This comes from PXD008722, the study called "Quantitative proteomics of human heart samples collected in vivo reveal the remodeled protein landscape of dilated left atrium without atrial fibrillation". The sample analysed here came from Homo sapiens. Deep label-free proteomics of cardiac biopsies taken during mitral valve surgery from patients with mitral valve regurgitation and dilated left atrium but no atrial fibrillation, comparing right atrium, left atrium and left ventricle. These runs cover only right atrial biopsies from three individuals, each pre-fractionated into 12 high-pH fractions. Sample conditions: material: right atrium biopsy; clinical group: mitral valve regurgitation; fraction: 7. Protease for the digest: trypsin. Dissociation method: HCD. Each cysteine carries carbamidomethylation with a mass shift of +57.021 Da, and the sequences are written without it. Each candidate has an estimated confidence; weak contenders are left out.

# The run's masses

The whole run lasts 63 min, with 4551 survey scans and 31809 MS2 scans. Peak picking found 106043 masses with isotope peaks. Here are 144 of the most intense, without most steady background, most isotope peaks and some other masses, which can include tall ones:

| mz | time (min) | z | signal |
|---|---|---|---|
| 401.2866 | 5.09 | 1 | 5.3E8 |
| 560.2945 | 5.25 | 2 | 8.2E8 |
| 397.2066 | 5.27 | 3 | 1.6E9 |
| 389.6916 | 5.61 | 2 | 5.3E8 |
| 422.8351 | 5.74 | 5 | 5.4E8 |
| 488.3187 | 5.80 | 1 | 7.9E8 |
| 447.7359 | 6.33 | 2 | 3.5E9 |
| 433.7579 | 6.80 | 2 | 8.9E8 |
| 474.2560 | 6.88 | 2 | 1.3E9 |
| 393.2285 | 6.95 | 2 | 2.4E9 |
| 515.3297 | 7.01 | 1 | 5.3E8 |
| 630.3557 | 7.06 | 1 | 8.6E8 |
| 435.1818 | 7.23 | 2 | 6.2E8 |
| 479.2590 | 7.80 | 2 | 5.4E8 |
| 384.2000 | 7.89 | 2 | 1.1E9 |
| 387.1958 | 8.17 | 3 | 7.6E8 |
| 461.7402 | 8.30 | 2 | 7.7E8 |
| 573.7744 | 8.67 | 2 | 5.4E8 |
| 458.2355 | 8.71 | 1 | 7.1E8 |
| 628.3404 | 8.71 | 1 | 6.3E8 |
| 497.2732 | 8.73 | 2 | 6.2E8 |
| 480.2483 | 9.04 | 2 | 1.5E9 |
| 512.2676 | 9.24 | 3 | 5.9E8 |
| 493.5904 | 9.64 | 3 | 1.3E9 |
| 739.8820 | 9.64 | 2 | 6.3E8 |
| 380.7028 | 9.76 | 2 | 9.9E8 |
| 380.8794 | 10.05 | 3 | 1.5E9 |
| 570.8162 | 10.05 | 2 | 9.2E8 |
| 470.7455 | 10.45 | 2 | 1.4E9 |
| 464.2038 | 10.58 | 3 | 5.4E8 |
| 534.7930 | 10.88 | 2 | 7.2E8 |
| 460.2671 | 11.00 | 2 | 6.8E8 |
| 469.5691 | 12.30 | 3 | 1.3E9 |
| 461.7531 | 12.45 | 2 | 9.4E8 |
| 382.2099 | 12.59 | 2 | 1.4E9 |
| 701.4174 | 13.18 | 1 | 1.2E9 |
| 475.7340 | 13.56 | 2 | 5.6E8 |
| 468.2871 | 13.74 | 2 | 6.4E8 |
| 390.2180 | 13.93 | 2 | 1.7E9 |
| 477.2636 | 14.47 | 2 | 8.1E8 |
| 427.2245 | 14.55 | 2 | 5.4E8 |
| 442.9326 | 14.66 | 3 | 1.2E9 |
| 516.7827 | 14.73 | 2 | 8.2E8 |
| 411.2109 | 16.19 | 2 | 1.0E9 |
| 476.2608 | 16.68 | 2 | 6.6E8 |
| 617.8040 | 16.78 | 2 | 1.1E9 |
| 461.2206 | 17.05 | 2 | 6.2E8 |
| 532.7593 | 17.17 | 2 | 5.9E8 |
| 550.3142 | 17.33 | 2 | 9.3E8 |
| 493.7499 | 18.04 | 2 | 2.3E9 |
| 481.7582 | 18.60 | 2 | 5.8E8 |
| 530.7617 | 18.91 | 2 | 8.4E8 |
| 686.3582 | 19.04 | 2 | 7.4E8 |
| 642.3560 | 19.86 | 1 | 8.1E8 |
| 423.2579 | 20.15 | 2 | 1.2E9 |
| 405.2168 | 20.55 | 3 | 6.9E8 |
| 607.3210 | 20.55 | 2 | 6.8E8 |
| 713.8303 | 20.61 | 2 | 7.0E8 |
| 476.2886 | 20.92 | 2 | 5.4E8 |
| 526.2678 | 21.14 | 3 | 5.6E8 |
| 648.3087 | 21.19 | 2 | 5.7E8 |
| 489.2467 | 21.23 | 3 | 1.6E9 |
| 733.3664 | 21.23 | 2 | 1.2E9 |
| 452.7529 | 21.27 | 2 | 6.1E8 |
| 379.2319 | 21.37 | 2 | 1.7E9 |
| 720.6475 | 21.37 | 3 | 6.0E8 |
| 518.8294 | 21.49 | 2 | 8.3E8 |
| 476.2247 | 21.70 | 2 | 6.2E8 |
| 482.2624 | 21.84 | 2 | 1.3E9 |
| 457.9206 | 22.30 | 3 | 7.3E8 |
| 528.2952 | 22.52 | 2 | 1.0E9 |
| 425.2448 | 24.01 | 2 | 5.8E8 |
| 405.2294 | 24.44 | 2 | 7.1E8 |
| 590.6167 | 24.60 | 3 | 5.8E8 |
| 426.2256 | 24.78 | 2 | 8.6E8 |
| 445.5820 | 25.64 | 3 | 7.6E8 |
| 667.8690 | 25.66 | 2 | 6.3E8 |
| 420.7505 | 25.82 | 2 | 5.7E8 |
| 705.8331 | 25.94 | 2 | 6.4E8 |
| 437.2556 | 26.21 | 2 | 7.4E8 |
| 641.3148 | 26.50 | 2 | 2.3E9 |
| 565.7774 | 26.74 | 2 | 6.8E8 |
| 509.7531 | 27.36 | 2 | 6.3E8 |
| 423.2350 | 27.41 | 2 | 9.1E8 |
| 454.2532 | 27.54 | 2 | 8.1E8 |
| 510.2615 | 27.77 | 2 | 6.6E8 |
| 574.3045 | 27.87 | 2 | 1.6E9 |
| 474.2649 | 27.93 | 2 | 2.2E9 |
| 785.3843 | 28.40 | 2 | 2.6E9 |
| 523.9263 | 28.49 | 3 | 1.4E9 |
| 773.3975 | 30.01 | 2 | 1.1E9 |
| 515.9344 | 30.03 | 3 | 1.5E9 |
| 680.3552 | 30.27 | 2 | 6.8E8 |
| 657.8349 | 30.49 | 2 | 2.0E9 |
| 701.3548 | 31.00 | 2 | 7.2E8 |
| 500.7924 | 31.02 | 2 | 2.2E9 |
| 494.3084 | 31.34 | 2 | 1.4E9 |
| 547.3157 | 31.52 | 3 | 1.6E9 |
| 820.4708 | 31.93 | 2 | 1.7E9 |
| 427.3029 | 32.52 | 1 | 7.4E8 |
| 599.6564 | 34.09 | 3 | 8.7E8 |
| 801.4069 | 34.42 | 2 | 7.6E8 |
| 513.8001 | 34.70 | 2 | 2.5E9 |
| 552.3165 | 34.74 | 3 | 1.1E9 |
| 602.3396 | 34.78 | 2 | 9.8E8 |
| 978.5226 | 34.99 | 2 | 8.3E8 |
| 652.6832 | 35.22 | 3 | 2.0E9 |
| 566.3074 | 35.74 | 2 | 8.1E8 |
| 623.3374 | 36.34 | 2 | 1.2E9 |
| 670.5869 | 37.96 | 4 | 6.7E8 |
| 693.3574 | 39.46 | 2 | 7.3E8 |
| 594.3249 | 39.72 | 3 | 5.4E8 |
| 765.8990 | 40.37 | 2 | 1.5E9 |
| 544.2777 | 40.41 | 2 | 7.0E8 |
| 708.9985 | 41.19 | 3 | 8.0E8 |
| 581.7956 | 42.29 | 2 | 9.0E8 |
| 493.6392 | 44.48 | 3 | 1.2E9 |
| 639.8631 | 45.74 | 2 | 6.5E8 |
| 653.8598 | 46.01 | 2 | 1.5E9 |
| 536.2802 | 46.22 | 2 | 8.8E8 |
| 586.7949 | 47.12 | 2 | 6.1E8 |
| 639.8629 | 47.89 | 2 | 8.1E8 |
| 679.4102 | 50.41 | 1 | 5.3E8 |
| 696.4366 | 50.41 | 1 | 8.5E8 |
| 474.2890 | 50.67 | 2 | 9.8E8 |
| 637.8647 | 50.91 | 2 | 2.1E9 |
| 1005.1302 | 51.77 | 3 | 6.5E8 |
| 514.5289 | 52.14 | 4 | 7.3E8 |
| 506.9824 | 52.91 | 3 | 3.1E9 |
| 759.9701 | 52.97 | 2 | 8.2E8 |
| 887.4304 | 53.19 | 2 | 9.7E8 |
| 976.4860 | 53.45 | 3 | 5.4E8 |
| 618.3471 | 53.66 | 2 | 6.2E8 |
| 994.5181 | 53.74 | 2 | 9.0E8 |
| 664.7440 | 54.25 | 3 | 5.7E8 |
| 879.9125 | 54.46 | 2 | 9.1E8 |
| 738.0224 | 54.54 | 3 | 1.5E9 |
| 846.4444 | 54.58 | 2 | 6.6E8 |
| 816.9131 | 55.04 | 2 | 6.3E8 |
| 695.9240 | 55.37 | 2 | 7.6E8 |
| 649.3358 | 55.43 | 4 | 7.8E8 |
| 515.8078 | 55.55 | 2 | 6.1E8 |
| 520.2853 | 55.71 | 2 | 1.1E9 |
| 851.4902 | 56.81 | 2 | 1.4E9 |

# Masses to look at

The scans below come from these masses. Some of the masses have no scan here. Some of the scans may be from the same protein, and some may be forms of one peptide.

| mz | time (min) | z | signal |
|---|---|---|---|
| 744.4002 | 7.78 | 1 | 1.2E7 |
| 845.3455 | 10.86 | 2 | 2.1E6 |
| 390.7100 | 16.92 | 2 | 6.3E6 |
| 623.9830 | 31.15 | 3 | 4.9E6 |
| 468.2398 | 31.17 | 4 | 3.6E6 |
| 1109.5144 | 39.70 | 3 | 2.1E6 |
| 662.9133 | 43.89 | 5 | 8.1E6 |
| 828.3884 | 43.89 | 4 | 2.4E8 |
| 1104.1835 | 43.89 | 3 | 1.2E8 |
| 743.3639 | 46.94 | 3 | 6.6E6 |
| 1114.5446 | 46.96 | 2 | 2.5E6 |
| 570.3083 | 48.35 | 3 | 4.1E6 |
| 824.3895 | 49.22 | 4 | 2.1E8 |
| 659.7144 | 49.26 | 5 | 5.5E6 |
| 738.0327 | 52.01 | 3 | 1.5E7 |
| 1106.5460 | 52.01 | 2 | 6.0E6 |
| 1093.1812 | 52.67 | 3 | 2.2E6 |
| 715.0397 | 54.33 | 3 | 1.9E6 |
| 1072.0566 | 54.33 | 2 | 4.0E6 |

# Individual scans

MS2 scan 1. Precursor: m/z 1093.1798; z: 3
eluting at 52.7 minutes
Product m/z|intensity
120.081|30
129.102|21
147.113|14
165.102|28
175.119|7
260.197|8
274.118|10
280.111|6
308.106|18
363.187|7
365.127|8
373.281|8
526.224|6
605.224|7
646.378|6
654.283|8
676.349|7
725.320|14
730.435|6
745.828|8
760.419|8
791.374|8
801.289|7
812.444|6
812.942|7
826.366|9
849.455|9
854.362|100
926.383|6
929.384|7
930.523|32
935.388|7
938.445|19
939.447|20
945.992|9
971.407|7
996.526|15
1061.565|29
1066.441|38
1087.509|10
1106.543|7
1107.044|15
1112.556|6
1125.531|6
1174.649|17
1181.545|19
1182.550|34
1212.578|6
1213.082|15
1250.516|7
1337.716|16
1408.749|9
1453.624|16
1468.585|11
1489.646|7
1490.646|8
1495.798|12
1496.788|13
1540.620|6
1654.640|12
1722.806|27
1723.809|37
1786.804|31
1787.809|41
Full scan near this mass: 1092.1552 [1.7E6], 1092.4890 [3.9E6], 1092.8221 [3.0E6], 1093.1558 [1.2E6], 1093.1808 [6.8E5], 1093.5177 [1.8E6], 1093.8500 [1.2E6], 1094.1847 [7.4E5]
Putative IDs:
1. [-17.0265]-QREEQAEPDGTEDADKSAYLMGLNSADLLK, probability 99%
Protein: Myosin-6 (MYH6, P13533)
Annotated peaks: y1 = 147.113 | y2 = 260.197 | y3 = 373.281 | y6 = 646.378 | y7 = 760.419 | y9 = 930.523 | y10 = 1061.565 | y11 = 1174.649 | y12 = 1337.716 | y13 = 1408.749 | y15++ = 812.444 | y21++ = 1106.543 | y23++ = 1212.578 | b4 = 526.224 | b5 = 654.283 | b6 = 725.320 | b7 = 854.362 | b9 = 1066.441 | b13 = 1468.585 | b15 = 1654.640 | b17++ = 935.388 | y1-H2O = 129.102 | b17-H2O++ = 926.383 | a7 = 826.366 | parent-NH3+++ = 1087.509 | y15++ M+1 = 812.942 | y21++ M+1 = 1107.044 | y23++ M+1 = 1213.082

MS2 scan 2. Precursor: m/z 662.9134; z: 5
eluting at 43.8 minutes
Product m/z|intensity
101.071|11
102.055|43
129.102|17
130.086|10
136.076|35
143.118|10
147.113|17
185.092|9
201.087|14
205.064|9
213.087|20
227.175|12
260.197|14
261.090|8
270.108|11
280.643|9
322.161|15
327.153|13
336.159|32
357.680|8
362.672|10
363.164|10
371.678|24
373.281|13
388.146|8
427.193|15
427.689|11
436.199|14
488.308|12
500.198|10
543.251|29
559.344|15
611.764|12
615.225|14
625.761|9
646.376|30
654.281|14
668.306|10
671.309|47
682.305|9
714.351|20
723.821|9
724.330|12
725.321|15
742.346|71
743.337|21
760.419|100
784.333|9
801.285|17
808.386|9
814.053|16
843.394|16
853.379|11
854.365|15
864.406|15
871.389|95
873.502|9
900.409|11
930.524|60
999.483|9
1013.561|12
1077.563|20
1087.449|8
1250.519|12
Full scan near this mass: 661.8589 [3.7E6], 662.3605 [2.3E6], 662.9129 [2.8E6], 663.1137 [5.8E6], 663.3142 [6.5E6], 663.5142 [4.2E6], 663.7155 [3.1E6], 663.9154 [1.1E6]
Compared with scan 1, this peptide measures about 33.01 Da heavier. Recurring here: that scan's y1, y2, y3, y6, y7 and y9.
Putative IDs:
1. QREEQAEPDGTEDADKSAYLM[+15.9949]GLNSADLLK, probability 90%
Protein: Myosin-6 (MYH6, P13533)
Annotated peaks: y1 = 147.113 | y2 = 260.197 | y3 = 373.281 | y4 = 488.308 | y5 = 559.344 | y6 = 646.376 | y7 = 760.419 | y8 = 873.502 | y9 = 930.524 | y10 = 1077.563 | y23+++ = 814.053 | b4 = 543.251 | b5 = 671.309 | b5++ = 336.159 | b6 = 742.346 | b6++ = 371.678 | b7 = 871.389 | b7++ = 436.199 | y1-H2O = 129.102 | y1-NH3 = 130.086 | y10-CH4SO = 1013.561 | b5-NH3 = 654.281 | b5-H2O++ = 327.153 | b6-H2O = 724.330 | b6-NH3 = 725.321 | b6-H2O++ = 362.672 | b6-NH3++ = 363.164 | b7-H2O = 853.379 | b7-NH3 = 854.365 | b7-H2O++ = 427.193 | b7-NH3++ = 427.689 | a1 = 101.071 | a6 = 714.351 | a7 = 843.394 | int PD-CO = 185.092 | int AE = 201.087 | int M[+15.9949]G = 205.064 | int PD = 213.087 | int LL = 227.175 | int PDG = 270.108 | int NSAD = 388.146 | int PDGTE = 500.198 | int PDGTED = 615.225 | imm. E = 102.055 | imm. Y = 136.076

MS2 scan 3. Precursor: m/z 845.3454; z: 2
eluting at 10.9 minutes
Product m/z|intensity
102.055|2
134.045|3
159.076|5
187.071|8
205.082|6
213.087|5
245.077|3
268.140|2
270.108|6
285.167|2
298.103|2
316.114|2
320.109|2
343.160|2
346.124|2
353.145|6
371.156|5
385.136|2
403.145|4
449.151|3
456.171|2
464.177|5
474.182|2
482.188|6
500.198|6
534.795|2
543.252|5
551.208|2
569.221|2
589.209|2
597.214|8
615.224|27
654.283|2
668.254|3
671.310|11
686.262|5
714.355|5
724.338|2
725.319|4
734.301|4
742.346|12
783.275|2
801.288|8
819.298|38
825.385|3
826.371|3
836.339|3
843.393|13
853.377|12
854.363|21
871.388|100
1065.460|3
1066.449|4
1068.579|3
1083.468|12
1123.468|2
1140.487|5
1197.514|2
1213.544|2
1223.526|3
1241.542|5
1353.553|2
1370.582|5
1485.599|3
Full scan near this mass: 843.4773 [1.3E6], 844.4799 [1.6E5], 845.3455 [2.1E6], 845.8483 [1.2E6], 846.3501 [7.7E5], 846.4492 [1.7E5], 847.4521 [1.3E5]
Compared with scan 2, the neutral mass is about 1620.85 Da lighter. Shared peaks include that scan's b4, b5, b6 and b7.
Putative IDs:
1. QREEQAEPDGTEDAD, probability 99%
Protein: Myosin-6 (MYH6, P13533)
Annotated peaks: y1 = 134.045 | y2 = 205.082 | y3 = 320.109 | y4 = 449.151 | y8 = 819.298 | b2 = 285.167 | b4 = 543.252 | b5 = 671.310 | b6 = 742.346 | b7 = 871.388 | b9 = 1083.468 | b10 = 1140.487 | b11 = 1241.542 | b12 = 1370.582 | b13 = 1485.599 | y2-H2O = 187.071 | y6-H2O = 589.209 | y8-H2O = 801.288 | b2-NH3 = 268.140 | b5-NH3 = 654.283 | b6-H2O = 724.338 | b6-NH3 = 725.319 | b7-H2O = 853.377 | b7-NH3 = 854.363 | b9-H2O = 1065.460 | b9-NH3 = 1066.449 | b10-NH3 = 1123.468 | b11-H2O = 1223.526 | b12-NH3 = 1353.553 | b13-H2O++ = 734.301 | a6 = 714.355 | a7 = 843.393 | a11 = 1213.544 | parent-H2O++ = 836.339 | int GT = 159.076 | int PD = 213.087 | int ED = 245.077 | int PDG = 270.108 | int EDA-H2O = 298.103 | int EDA = 316.114 | int TED = 346.124 | int PDGT = 371.156 | int DGTE = 403.145 | int PDGTE = 500.198 | int PDGTED = 615.224 | imm. E = 102.055

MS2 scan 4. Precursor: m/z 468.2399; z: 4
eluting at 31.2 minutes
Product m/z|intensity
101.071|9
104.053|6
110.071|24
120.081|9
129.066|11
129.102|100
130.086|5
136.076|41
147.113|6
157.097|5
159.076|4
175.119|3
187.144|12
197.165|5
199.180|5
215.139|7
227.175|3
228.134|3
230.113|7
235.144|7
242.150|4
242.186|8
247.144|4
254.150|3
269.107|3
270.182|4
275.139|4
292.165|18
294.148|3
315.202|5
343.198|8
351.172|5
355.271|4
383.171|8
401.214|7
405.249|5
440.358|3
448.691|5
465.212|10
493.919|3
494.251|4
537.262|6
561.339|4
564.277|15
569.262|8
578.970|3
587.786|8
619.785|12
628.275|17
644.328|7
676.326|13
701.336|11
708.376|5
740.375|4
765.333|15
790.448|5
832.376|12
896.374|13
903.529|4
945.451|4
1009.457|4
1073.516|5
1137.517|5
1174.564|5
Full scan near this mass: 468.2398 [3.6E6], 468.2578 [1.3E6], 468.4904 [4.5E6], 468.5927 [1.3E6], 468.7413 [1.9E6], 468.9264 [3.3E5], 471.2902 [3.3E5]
Putative IDs:
1. AGVYKLTGAIMHYGNM[+15.9949]K, probability 99%
Protein: Myosin-6 (MYH6, P13533)
Annotated peaks: y1 = 147.113 | y2 = 294.148 | y4 = 465.212 | y5 = 628.275 | y6 = 765.333 | y6++ = 383.171 | y7 = 896.374 | y7++ = 448.691 | y8 = 1009.457 | y10 = 1137.517 | y10++ = 569.262 | y11++ = 619.785 | y12++ = 676.326 | y13++ = 740.375 | y13+++ = 493.919 | b2 = 129.066 | b3 = 228.134 | b8 = 790.448 | y1-H2O = 129.102 | y1-NH3 = 130.086 | y4-CH4SO = 401.214 | y5-CH4SO = 564.277 | y6-CH4SO = 701.336 | y6-CH4SO++ = 351.172 | y7-CH4SO = 832.376 | y10-CH4SO = 1073.516 | y10-CH4SO++ = 537.262 | y11-CH4SO = 1174.564 | y11-CH4SO++ = 587.786 | y12-CH4SO++ = 644.328 | y13-CH4SO++ = 708.376 | a2 = 101.071 | int GV = 157.097 | int TG = 159.076 | int LT-CO = 187.144 | int LT = 215.139 | int TGA = 230.113 | int GAI = 242.150 | int KL = 242.186 | int MH = 269.107 | int YK = 292.165 | int LTGA = 343.198 | int YKL = 405.249 | imm. M = 104.053 | imm. H = 110.071 | imm. Y = 136.076 | y13+++ M+1 = 494.251

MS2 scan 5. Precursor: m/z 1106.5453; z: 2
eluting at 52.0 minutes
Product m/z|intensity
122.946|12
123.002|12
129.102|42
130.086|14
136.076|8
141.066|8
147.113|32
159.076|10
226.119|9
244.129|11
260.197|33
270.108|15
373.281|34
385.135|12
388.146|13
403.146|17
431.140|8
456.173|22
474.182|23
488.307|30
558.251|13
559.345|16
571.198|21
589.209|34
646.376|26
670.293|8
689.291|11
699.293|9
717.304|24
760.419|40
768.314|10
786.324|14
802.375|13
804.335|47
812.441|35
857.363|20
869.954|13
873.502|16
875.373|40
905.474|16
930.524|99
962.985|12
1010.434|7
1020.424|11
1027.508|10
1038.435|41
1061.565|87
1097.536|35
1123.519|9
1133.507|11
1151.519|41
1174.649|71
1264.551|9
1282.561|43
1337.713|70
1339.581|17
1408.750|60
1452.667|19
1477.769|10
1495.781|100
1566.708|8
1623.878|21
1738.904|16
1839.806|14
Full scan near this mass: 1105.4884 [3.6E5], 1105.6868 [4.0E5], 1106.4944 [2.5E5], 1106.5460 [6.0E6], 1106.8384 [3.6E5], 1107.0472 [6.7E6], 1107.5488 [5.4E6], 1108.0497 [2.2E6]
Against scan 1, the neutral mass is about 1065.44 Da lighter. The peaks in common include that scan's y6, y7, y9, y10, y11, y12, y13 and y15++. Moved by the same mass: that scan's b13 to 403.146 (b4 here), b15 to 589.209 (b6 here).
Putative IDs:
1. GTEDADKSAYLMGLNSADLLK, probability 99%
Protein: Myosin-6 (MYH6, P13533)
Annotated peaks: y1 = 147.113 | y2 = 260.197 | y3 = 373.281 | y4 = 488.307 | y5 = 559.345 | y6 = 646.376 | y7 = 760.419 | y8 = 873.502 | y9 = 930.524 | y10 = 1061.565 | y11 = 1174.649 | y12 = 1337.713 | y13 = 1408.750 | y14 = 1495.781 | y15 = 1623.878 | y15++ = 812.441 | y16 = 1738.904 | y16++ = 869.954 | y17++ = 905.474 | y18++ = 962.985 | y19++ = 1027.508 | b2 = 159.076 | b4 = 403.146 | b5 = 474.182 | b6 = 589.209 | b7 = 717.304 | b8 = 804.335 | b9 = 875.373 | b10 = 1038.435 | b11 = 1151.519 | b12 = 1282.561 | b13 = 1339.581 | b13++ = 670.293 | b14 = 1452.667 | b15 = 1566.708 | b18 = 1839.806 | y1-H2O = 129.102 | y1-NH3 = 130.086 | y14-H2O = 1477.769 | b2-H2O = 141.066 | b3-H2O = 270.108 | b4-H2O = 385.135 | b5-H2O = 456.173 | b6-H2O = 571.198 | b7-H2O = 699.293 | b8-H2O = 786.324 | b9-H2O = 857.363 | b10-H2O = 1020.424 | b11-H2O = 1133.507 | b12-H2O = 1264.551 | a11 = 1123.519 | parent-H2O++ = 1097.536 | int DK = 244.129 | int NSAD = 388.146 | int EDAD = 431.140 | imm. Y = 136.076

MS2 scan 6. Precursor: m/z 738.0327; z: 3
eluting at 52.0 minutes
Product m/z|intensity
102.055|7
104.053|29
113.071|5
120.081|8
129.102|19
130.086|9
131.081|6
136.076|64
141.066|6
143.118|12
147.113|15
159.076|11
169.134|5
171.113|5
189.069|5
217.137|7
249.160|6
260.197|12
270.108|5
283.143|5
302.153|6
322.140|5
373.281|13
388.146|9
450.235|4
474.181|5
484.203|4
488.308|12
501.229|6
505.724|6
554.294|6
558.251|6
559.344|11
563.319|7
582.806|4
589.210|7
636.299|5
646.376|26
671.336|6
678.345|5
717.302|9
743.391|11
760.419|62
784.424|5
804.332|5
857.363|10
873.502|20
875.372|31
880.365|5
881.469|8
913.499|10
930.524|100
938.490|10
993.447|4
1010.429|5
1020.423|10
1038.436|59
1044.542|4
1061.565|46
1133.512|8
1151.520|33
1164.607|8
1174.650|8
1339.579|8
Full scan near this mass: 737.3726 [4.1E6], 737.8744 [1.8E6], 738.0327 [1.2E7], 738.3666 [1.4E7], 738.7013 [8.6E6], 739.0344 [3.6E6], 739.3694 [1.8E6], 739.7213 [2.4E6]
The same neutral mass as scan 5, in a different charge state and at about the same time. The peaks in common include scan 5's y4, y5, y6, y7, y8, y9, y10 and y11.
Putative IDs:
1. GTEDADKSAYLMGLNSADLLK, probability 99%
Protein: Myosin-6 (MYH6, P13533)
Annotated peaks: y1 = 147.113 | y2 = 260.197 | y3 = 373.281 | y4 = 488.308 | y5 = 559.344 | y6 = 646.376 | y7 = 760.419 | y8 = 873.502 | y9 = 930.524 | y10 = 1061.565 | y11 = 1174.650 | b2 = 159.076 | b5 = 474.181 | b6 = 589.210 | b7 = 717.302 | b8 = 804.332 | b9 = 875.372 | b10 = 1038.436 | b11 = 1151.520 | b13 = 1339.579 | y1-H2O = 129.102 | y1-NH3 = 130.086 | y7-NH3 = 743.391 | y9-NH3 = 913.499 | y10-NH3 = 1044.542 | b2-H2O = 141.066 | b3-H2O = 270.108 | b9-H2O = 857.363 | b10-H2O = 1020.423 | b11-H2O = 1133.512 | a2 = 131.081 | int GL-CO = 143.118 | int GL = 171.113 | int MG = 189.069 | int LMG = 302.153 | int SAY = 322.140 | int NSAD = 388.146 | int KSAY = 450.235 | imm. E = 102.055 | imm. M = 104.053 | imm. Y = 136.076

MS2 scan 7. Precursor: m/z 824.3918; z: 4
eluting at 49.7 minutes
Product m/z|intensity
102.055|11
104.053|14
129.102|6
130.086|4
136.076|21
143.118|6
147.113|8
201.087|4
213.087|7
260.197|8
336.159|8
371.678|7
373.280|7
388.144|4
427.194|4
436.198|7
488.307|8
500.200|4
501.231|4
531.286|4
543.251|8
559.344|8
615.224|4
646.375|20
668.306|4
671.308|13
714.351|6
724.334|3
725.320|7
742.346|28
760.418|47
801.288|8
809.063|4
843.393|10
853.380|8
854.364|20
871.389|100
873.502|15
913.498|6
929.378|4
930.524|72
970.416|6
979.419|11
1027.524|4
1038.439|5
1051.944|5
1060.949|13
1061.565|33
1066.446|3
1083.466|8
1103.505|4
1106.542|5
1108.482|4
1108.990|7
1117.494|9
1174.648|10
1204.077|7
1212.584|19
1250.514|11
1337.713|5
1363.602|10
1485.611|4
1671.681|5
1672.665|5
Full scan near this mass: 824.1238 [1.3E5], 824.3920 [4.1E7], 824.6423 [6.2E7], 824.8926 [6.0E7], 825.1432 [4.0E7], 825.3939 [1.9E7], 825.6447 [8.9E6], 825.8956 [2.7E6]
Against scan 2, this peptide measures about 15.99 Da lighter. Recurring here: that scan's y2, y3, y4, y5, y6, y7, y8 and y9. Moved by the same mass: scan 2's y10 to 1061.565.
Putative IDs:
1. QREEQAEPDGTEDADKSAYLMGLNSADLLK, probability 99%
Protein: Myosin-6 (MYH6, P13533)
Annotated peaks: y1 = 147.113 | y2 = 260.197 | y3 = 373.280 | y4 = 488.307 | y5 = 559.344 | y6 = 646.375 | y7 = 760.418 | y8 = 873.502 | y9 = 930.524 | y10 = 1061.565 | y10++ = 531.286 | y11 = 1174.648 | y12 = 1337.713 | y21++ = 1106.542 | y23++ = 1212.584 | b4 = 543.251 | b5 = 671.308 | b5++ = 336.159 | b6 = 742.346 | b6++ = 371.678 | b7 = 871.389 | b7++ = 436.198 | b9 = 1083.466 | b13 = 1485.611 | b15 = 1671.681 | b18++ = 979.419 | b19++ = 1060.949 | b20++ = 1117.494 | y1-H2O = 129.102 | y1-NH3 = 130.086 | y9-NH3 = 913.498 | y23-NH3++ = 1204.077 | b6-H2O = 724.334 | b6-NH3 = 725.320 | b7-H2O = 853.380 | b7-NH3 = 854.364 | b7-H2O++ = 427.194 | b9-NH3 = 1066.446 | b18-H2O++ = 970.416 | b19-H2O++ = 1051.944 | b20-H2O++ = 1108.482 | b20-NH3++ = 1108.990 | a6 = 714.351 | a7 = 843.393 | int AE = 201.087 | int PD = 213.087 | int NSAD = 388.144 | int PDGTE = 500.200 | int PDGTED = 615.224 | imm. E = 102.055 | imm. M = 104.053 | imm. Y = 136.076

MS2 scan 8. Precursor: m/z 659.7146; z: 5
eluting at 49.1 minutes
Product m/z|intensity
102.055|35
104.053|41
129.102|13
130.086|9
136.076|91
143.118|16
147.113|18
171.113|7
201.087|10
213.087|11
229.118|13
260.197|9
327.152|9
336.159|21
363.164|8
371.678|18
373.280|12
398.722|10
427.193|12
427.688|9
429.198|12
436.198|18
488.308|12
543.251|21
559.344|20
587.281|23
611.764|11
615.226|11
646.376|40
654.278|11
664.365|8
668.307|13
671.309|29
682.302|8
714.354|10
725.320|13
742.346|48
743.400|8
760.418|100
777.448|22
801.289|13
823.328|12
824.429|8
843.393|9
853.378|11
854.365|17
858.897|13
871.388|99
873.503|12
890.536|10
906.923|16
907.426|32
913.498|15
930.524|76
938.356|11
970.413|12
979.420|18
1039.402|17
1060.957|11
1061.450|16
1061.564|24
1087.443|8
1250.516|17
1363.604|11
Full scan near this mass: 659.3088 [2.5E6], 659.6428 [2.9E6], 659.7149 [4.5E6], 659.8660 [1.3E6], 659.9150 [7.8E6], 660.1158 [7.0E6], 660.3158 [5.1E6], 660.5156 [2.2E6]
Same neutral mass as scan 7, at another charge. Recurring here: scan 7's y3, y4, y5, y6, y7, y8, y9 and y10.
Putative IDs:
1. QREEQAEPDGTEDADKSAYLMGLNSADLLK, probability 99%
Protein: Myosin-6 (MYH6, P13533)
Annotated peaks: y1 = 147.113 | y2 = 260.197 | y3 = 373.280 | y4 = 488.308 | y5 = 559.344 | y6 = 646.376 | y7 = 760.418 | y8 = 873.503 | y9 = 930.524 | y10 = 1061.564 | b4 = 543.251 | b5 = 671.309 | b5++ = 336.159 | b6 = 742.346 | b6++ = 371.678 | b7 = 871.388 | b7++ = 436.198 | b18++ = 979.420 | b19++ = 1060.957 | y1-H2O = 129.102 | y1-NH3 = 130.086 | y9-NH3 = 913.498 | b5-NH3 = 654.278 | b5-H2O++ = 327.152 | b6-NH3 = 725.320 | b6-NH3++ = 363.164 | b7-H2O = 853.378 | b7-NH3 = 854.365 | b7-H2O++ = 427.193 | b7-NH3++ = 427.688 | b18-H2O++ = 970.413 | a6 = 714.354 | a7 = 843.393 | int GL-CO = 143.118 | int GL = 171.113 | int AE = 201.087 | int PD = 213.087 | int DL = 229.118 | int PDGTED = 615.226 | imm. E = 102.055 | imm. M = 104.053 | imm. Y = 136.076 | b19++ M+1 = 1061.450

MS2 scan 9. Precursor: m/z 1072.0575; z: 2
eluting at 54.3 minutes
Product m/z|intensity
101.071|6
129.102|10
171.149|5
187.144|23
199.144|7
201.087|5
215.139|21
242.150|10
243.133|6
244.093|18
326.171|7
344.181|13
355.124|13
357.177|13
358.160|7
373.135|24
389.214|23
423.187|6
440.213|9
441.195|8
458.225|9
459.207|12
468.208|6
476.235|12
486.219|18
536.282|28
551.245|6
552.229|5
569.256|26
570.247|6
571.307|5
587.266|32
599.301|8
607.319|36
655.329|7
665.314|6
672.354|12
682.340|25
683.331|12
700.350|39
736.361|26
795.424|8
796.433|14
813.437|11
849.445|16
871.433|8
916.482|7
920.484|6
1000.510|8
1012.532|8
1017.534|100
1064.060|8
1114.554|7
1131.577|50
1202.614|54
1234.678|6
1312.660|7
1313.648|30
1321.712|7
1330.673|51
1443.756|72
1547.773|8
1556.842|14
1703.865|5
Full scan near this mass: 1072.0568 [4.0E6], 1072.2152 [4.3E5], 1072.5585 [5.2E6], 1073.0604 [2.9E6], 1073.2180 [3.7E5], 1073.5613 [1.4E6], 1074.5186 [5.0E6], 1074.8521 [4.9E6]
Putative IDs:
1. TLEDQIIQANPALEAFGNAK, probability 99%
Protein: Myosin-6 (MYH6, P13533) (or a close relative)
Annotated peaks: y4 = 389.214 | y5 = 536.282 | y6 = 607.319 | y7 = 736.361 | y8 = 849.445 | y9 = 920.484 | y10 = 1017.534 | y11 = 1131.577 | y12 = 1202.614 | y13 = 1330.673 | y14 = 1443.756 | y15 = 1556.842 | b2 = 215.139 | b3 = 344.181 | b4 = 459.207 | b5 = 587.266 | b6 = 700.350 | b7 = 813.437 | b9 = 1012.532 | y1-H2O = 129.102 | y10-NH3 = 1000.510 | y11-NH3 = 1114.554 | y13-H2O = 1312.660 | y13-NH3 = 1313.648 | b3-H2O = 326.171 | b4-H2O = 441.195 | b5-H2O = 569.256 | b6-H2O = 682.340 | b7-H2O = 795.424 | a2 = 187.144 | a6 = 672.354 | int EA = 201.087 | int QI = 242.150 | int LE = 243.133 | int DQ = 244.093 | int EDQ-H2O = 355.124 | int DQI = 357.177 | int LED = 358.160 | int EDQ = 373.135 | int LEDQ = 486.219 | imm. Q = 101.071

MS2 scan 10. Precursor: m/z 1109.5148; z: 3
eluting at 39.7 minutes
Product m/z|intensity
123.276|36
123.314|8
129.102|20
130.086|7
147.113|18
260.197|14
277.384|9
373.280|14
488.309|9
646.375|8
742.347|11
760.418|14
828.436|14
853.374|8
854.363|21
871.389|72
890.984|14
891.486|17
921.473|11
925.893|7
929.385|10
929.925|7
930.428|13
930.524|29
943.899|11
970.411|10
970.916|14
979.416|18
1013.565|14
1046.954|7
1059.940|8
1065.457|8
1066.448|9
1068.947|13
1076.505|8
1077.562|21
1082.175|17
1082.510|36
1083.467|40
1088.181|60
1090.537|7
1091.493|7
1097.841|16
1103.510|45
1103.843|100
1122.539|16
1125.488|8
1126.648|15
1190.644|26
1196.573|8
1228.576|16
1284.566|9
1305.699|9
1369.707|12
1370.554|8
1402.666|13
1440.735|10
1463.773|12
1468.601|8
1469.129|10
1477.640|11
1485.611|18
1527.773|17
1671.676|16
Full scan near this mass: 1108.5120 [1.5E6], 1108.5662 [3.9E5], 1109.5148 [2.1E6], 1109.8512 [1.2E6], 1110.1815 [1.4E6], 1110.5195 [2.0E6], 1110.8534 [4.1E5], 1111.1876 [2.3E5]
Against scan 7, this peptide measures about 31.98 Da heavier. The peaks in common include that scan's b18++, y1, y2, y3, y4, y6, y7 and y9. Shifted by that mass, divided by the ion's charge: that scan's y12 to 1369.707, y21++ to 1122.539, y23++ to 1228.576.
Putative IDs:
1. QREEQAEPDGTEDADKSAYLM[+31.9898]GLNSADLLK, probability 90%
Protein: Myosin-6 (MYH6, P13533)
Annotated peaks: y1 = 147.113 | y2 = 260.197 | y3 = 373.280 | y4 = 488.309 | y6 = 646.375 | y7 = 760.418 | y9 = 930.524 | y12 = 1369.707 | y13 = 1440.735 | y14 = 1527.773 | y15++ = 828.436 | y17++ = 921.473 | y21++ = 1122.539 | y23++ = 1228.576 | b6 = 742.347 | b7 = 871.389 | b9 = 1083.467 | b13 = 1485.611 | b15 = 1671.676 | b17++ = 943.899 | b18++ = 979.416 | b27++ = 1477.640 | y1-H2O = 129.102 | y1-NH3 = 130.086 | b7-H2O = 853.374 | b7-NH3 = 854.363 | b9-H2O = 1065.457 | b9-NH3 = 1066.448 | b18-H2O++ = 970.411 | b18-NH3++ = 970.916 | b27-NH3++ = 1469.129 | parent-H2O+++ = 1103.510 | parent-NH3+++ = 1103.843

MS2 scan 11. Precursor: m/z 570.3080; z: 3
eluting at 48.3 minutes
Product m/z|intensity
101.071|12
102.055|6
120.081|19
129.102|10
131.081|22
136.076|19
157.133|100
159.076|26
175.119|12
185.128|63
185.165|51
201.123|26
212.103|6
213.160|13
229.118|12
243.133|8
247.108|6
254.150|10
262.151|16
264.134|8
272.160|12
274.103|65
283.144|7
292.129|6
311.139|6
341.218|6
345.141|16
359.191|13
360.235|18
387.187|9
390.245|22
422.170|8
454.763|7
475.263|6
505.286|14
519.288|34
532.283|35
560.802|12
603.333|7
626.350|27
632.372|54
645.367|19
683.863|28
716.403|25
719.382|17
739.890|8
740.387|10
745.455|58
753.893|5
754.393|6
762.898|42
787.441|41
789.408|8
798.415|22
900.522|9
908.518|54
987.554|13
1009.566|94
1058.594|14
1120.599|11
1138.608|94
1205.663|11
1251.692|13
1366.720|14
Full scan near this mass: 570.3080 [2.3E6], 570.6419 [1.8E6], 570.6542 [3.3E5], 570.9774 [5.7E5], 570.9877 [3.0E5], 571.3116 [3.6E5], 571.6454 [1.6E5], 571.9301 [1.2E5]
Putative IDs:
1. LASADIETYLLEKSR, probability 99%
Protein: Myosin-6 (MYH6, P13533) (or a close relative)
Annotated peaks: y1 = 175.119 | y2 = 262.151 | y3 = 390.245 | y4 = 519.288 | y5 = 632.372 | y6 = 745.455 | y7 = 908.518 | y7++ = 454.763 | y8 = 1009.566 | y8++ = 505.286 | y9 = 1138.608 | y10 = 1251.692 | y10++ = 626.350 | y11 = 1366.720 | y11++ = 683.863 | y12++ = 719.382 | y13++ = 762.898 | y14++ = 798.415 | b2 = 185.128 | b3 = 272.160 | y9-H2O = 1120.599 | y9-H2O++ = 560.802 | y13-H2O++ = 753.893 | y14-H2O++ = 789.408 | b3-H2O = 254.150 | a2 = 157.133 | int AS-CO = 131.081 | int AS = 159.076 | int DI-CO = 201.123 | int DI = 229.118 | int IE = 243.133 | int SAD = 274.103 | int ASAD = 345.141 | int SADI = 387.187 | imm. E = 102.055 | imm. Y = 136.076 | y13-H2O++ M+1 = 754.393

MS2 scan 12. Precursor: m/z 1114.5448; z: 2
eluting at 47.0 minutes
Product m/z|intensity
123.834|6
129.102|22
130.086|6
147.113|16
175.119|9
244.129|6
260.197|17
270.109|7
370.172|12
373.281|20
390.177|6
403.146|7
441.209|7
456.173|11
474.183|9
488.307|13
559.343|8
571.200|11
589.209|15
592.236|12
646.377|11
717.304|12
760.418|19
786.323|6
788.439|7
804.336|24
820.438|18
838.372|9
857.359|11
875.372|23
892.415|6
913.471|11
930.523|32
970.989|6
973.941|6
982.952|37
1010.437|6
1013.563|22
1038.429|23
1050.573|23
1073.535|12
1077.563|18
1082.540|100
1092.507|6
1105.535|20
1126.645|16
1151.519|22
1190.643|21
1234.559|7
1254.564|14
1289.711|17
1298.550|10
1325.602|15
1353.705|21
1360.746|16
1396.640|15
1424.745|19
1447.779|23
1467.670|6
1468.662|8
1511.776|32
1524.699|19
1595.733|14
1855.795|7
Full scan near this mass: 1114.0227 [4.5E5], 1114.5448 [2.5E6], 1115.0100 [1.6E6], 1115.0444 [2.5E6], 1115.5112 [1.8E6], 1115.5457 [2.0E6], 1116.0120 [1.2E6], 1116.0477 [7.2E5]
Compared with scan 6, this peptide measures about 16.00 Da heavier. The peaks in common include that scan's y1, y2, y3, y4, y5, y6, y7 and y9. Shifted by that mass: that scan's y10 to 1077.563, y11 to 1190.643.
Putative IDs:
1. GTEDADKSAYLM[+15.9949]GLNSADLLK, probability 99%
Protein: Myosin-6 (MYH6, P13533)
Annotated peaks: y1 = 147.113 | y2 = 260.197 | y3 = 373.281 | y4 = 488.307 | y5 = 559.343 | y6 = 646.377 | y7 = 760.418 | y9 = 930.523 | y10 = 1077.563 | y11 = 1190.643 | y12 = 1353.705 | y13 = 1424.745 | y14 = 1511.776 | y15++ = 820.438 | y17++ = 913.471 | y18++ = 970.989 | b4 = 403.146 | b5 = 474.183 | b6 = 589.209 | b7 = 717.304 | b8 = 804.336 | b9 = 875.372 | b10 = 1038.429 | b11 = 1151.519 | b12 = 1298.550 | b14 = 1468.662 | b18 = 1855.795 | y1-H2O = 129.102 | y1-NH3 = 130.086 | y10-CH4SO = 1013.563 | y11-CH4SO = 1126.645 | y12-CH4SO = 1289.711 | y13-CH4SO = 1360.746 | y14-CH4SO = 1447.779 | y15-CH4SO++ = 788.439 | b3-H2O = 270.109 | b5-H2O = 456.173 | b6-H2O = 571.200 | b8-H2O = 786.323 | b9-H2O = 857.359 | b12-CH4SO = 1234.559 | a10 = 1010.437 | parent-CH4SO++ = 1082.540 | parent-H2O++ = 1105.535 | int DK = 244.129

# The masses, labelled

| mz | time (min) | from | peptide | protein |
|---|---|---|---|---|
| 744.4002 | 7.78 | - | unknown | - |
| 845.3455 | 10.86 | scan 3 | QREEQAEPDGTEDAD | MYH6 |
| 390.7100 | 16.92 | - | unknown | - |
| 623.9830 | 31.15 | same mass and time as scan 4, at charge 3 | AGVYKLTGAIMHYGNM[+15.9949]K | MYH6 |
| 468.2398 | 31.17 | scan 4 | AGVYKLTGAIMHYGNM[+15.9949]K | MYH6 |
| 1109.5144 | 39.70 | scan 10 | QREEQAEPDGTEDADKSAYLM[+31.9898]GLNSADLLK | MYH6 |
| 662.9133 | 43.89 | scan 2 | QREEQAEPDGTEDADKSAYLM[+15.9949]GLNSADLLK | MYH6 |
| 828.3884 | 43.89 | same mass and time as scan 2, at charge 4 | QREEQAEPDGTEDADKSAYLM[+15.9949]GLNSADLLK | MYH6 |
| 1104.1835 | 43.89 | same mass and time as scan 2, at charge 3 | QREEQAEPDGTEDADKSAYLM[+15.9949]GLNSADLLK | MYH6 |
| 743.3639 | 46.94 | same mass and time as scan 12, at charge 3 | GTEDADKSAYLM[+15.9949]GLNSADLLK | MYH6 |
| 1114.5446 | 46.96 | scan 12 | GTEDADKSAYLM[+15.9949]GLNSADLLK | MYH6 |
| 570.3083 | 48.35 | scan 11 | LASADIETYLLEKSR | MYH6 (or a close relative) |
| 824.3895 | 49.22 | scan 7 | QREEQAEPDGTEDADKSAYLMGLNSADLLK | MYH6 |
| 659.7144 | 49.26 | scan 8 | QREEQAEPDGTEDADKSAYLMGLNSADLLK | MYH6 |
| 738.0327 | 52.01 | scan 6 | GTEDADKSAYLMGLNSADLLK | MYH6 |
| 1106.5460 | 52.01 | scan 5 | GTEDADKSAYLMGLNSADLLK | MYH6 |
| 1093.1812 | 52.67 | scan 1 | [-17.0265]-QREEQAEPDGTEDADKSAYLMGLNSADLLK | MYH6 |
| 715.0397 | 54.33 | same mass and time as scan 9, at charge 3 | TLEDQIIQANPALEAFGNAK | MYH6 (or a close relative) |
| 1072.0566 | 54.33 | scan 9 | TLEDQIIQANPALEAFGNAK | MYH6 (or a close relative) |

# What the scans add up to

- Scans 1, 2, 3, 4, 5, 6, 7, 8, 9, 10, 11 and 12: 6 peptides of Myosin-6 (MYH6, P13533). These scans cover residues 216-235, 259-273, 348-364 and 369-398 of its 1939 residues. 2 of the peptides could also come from a close relative.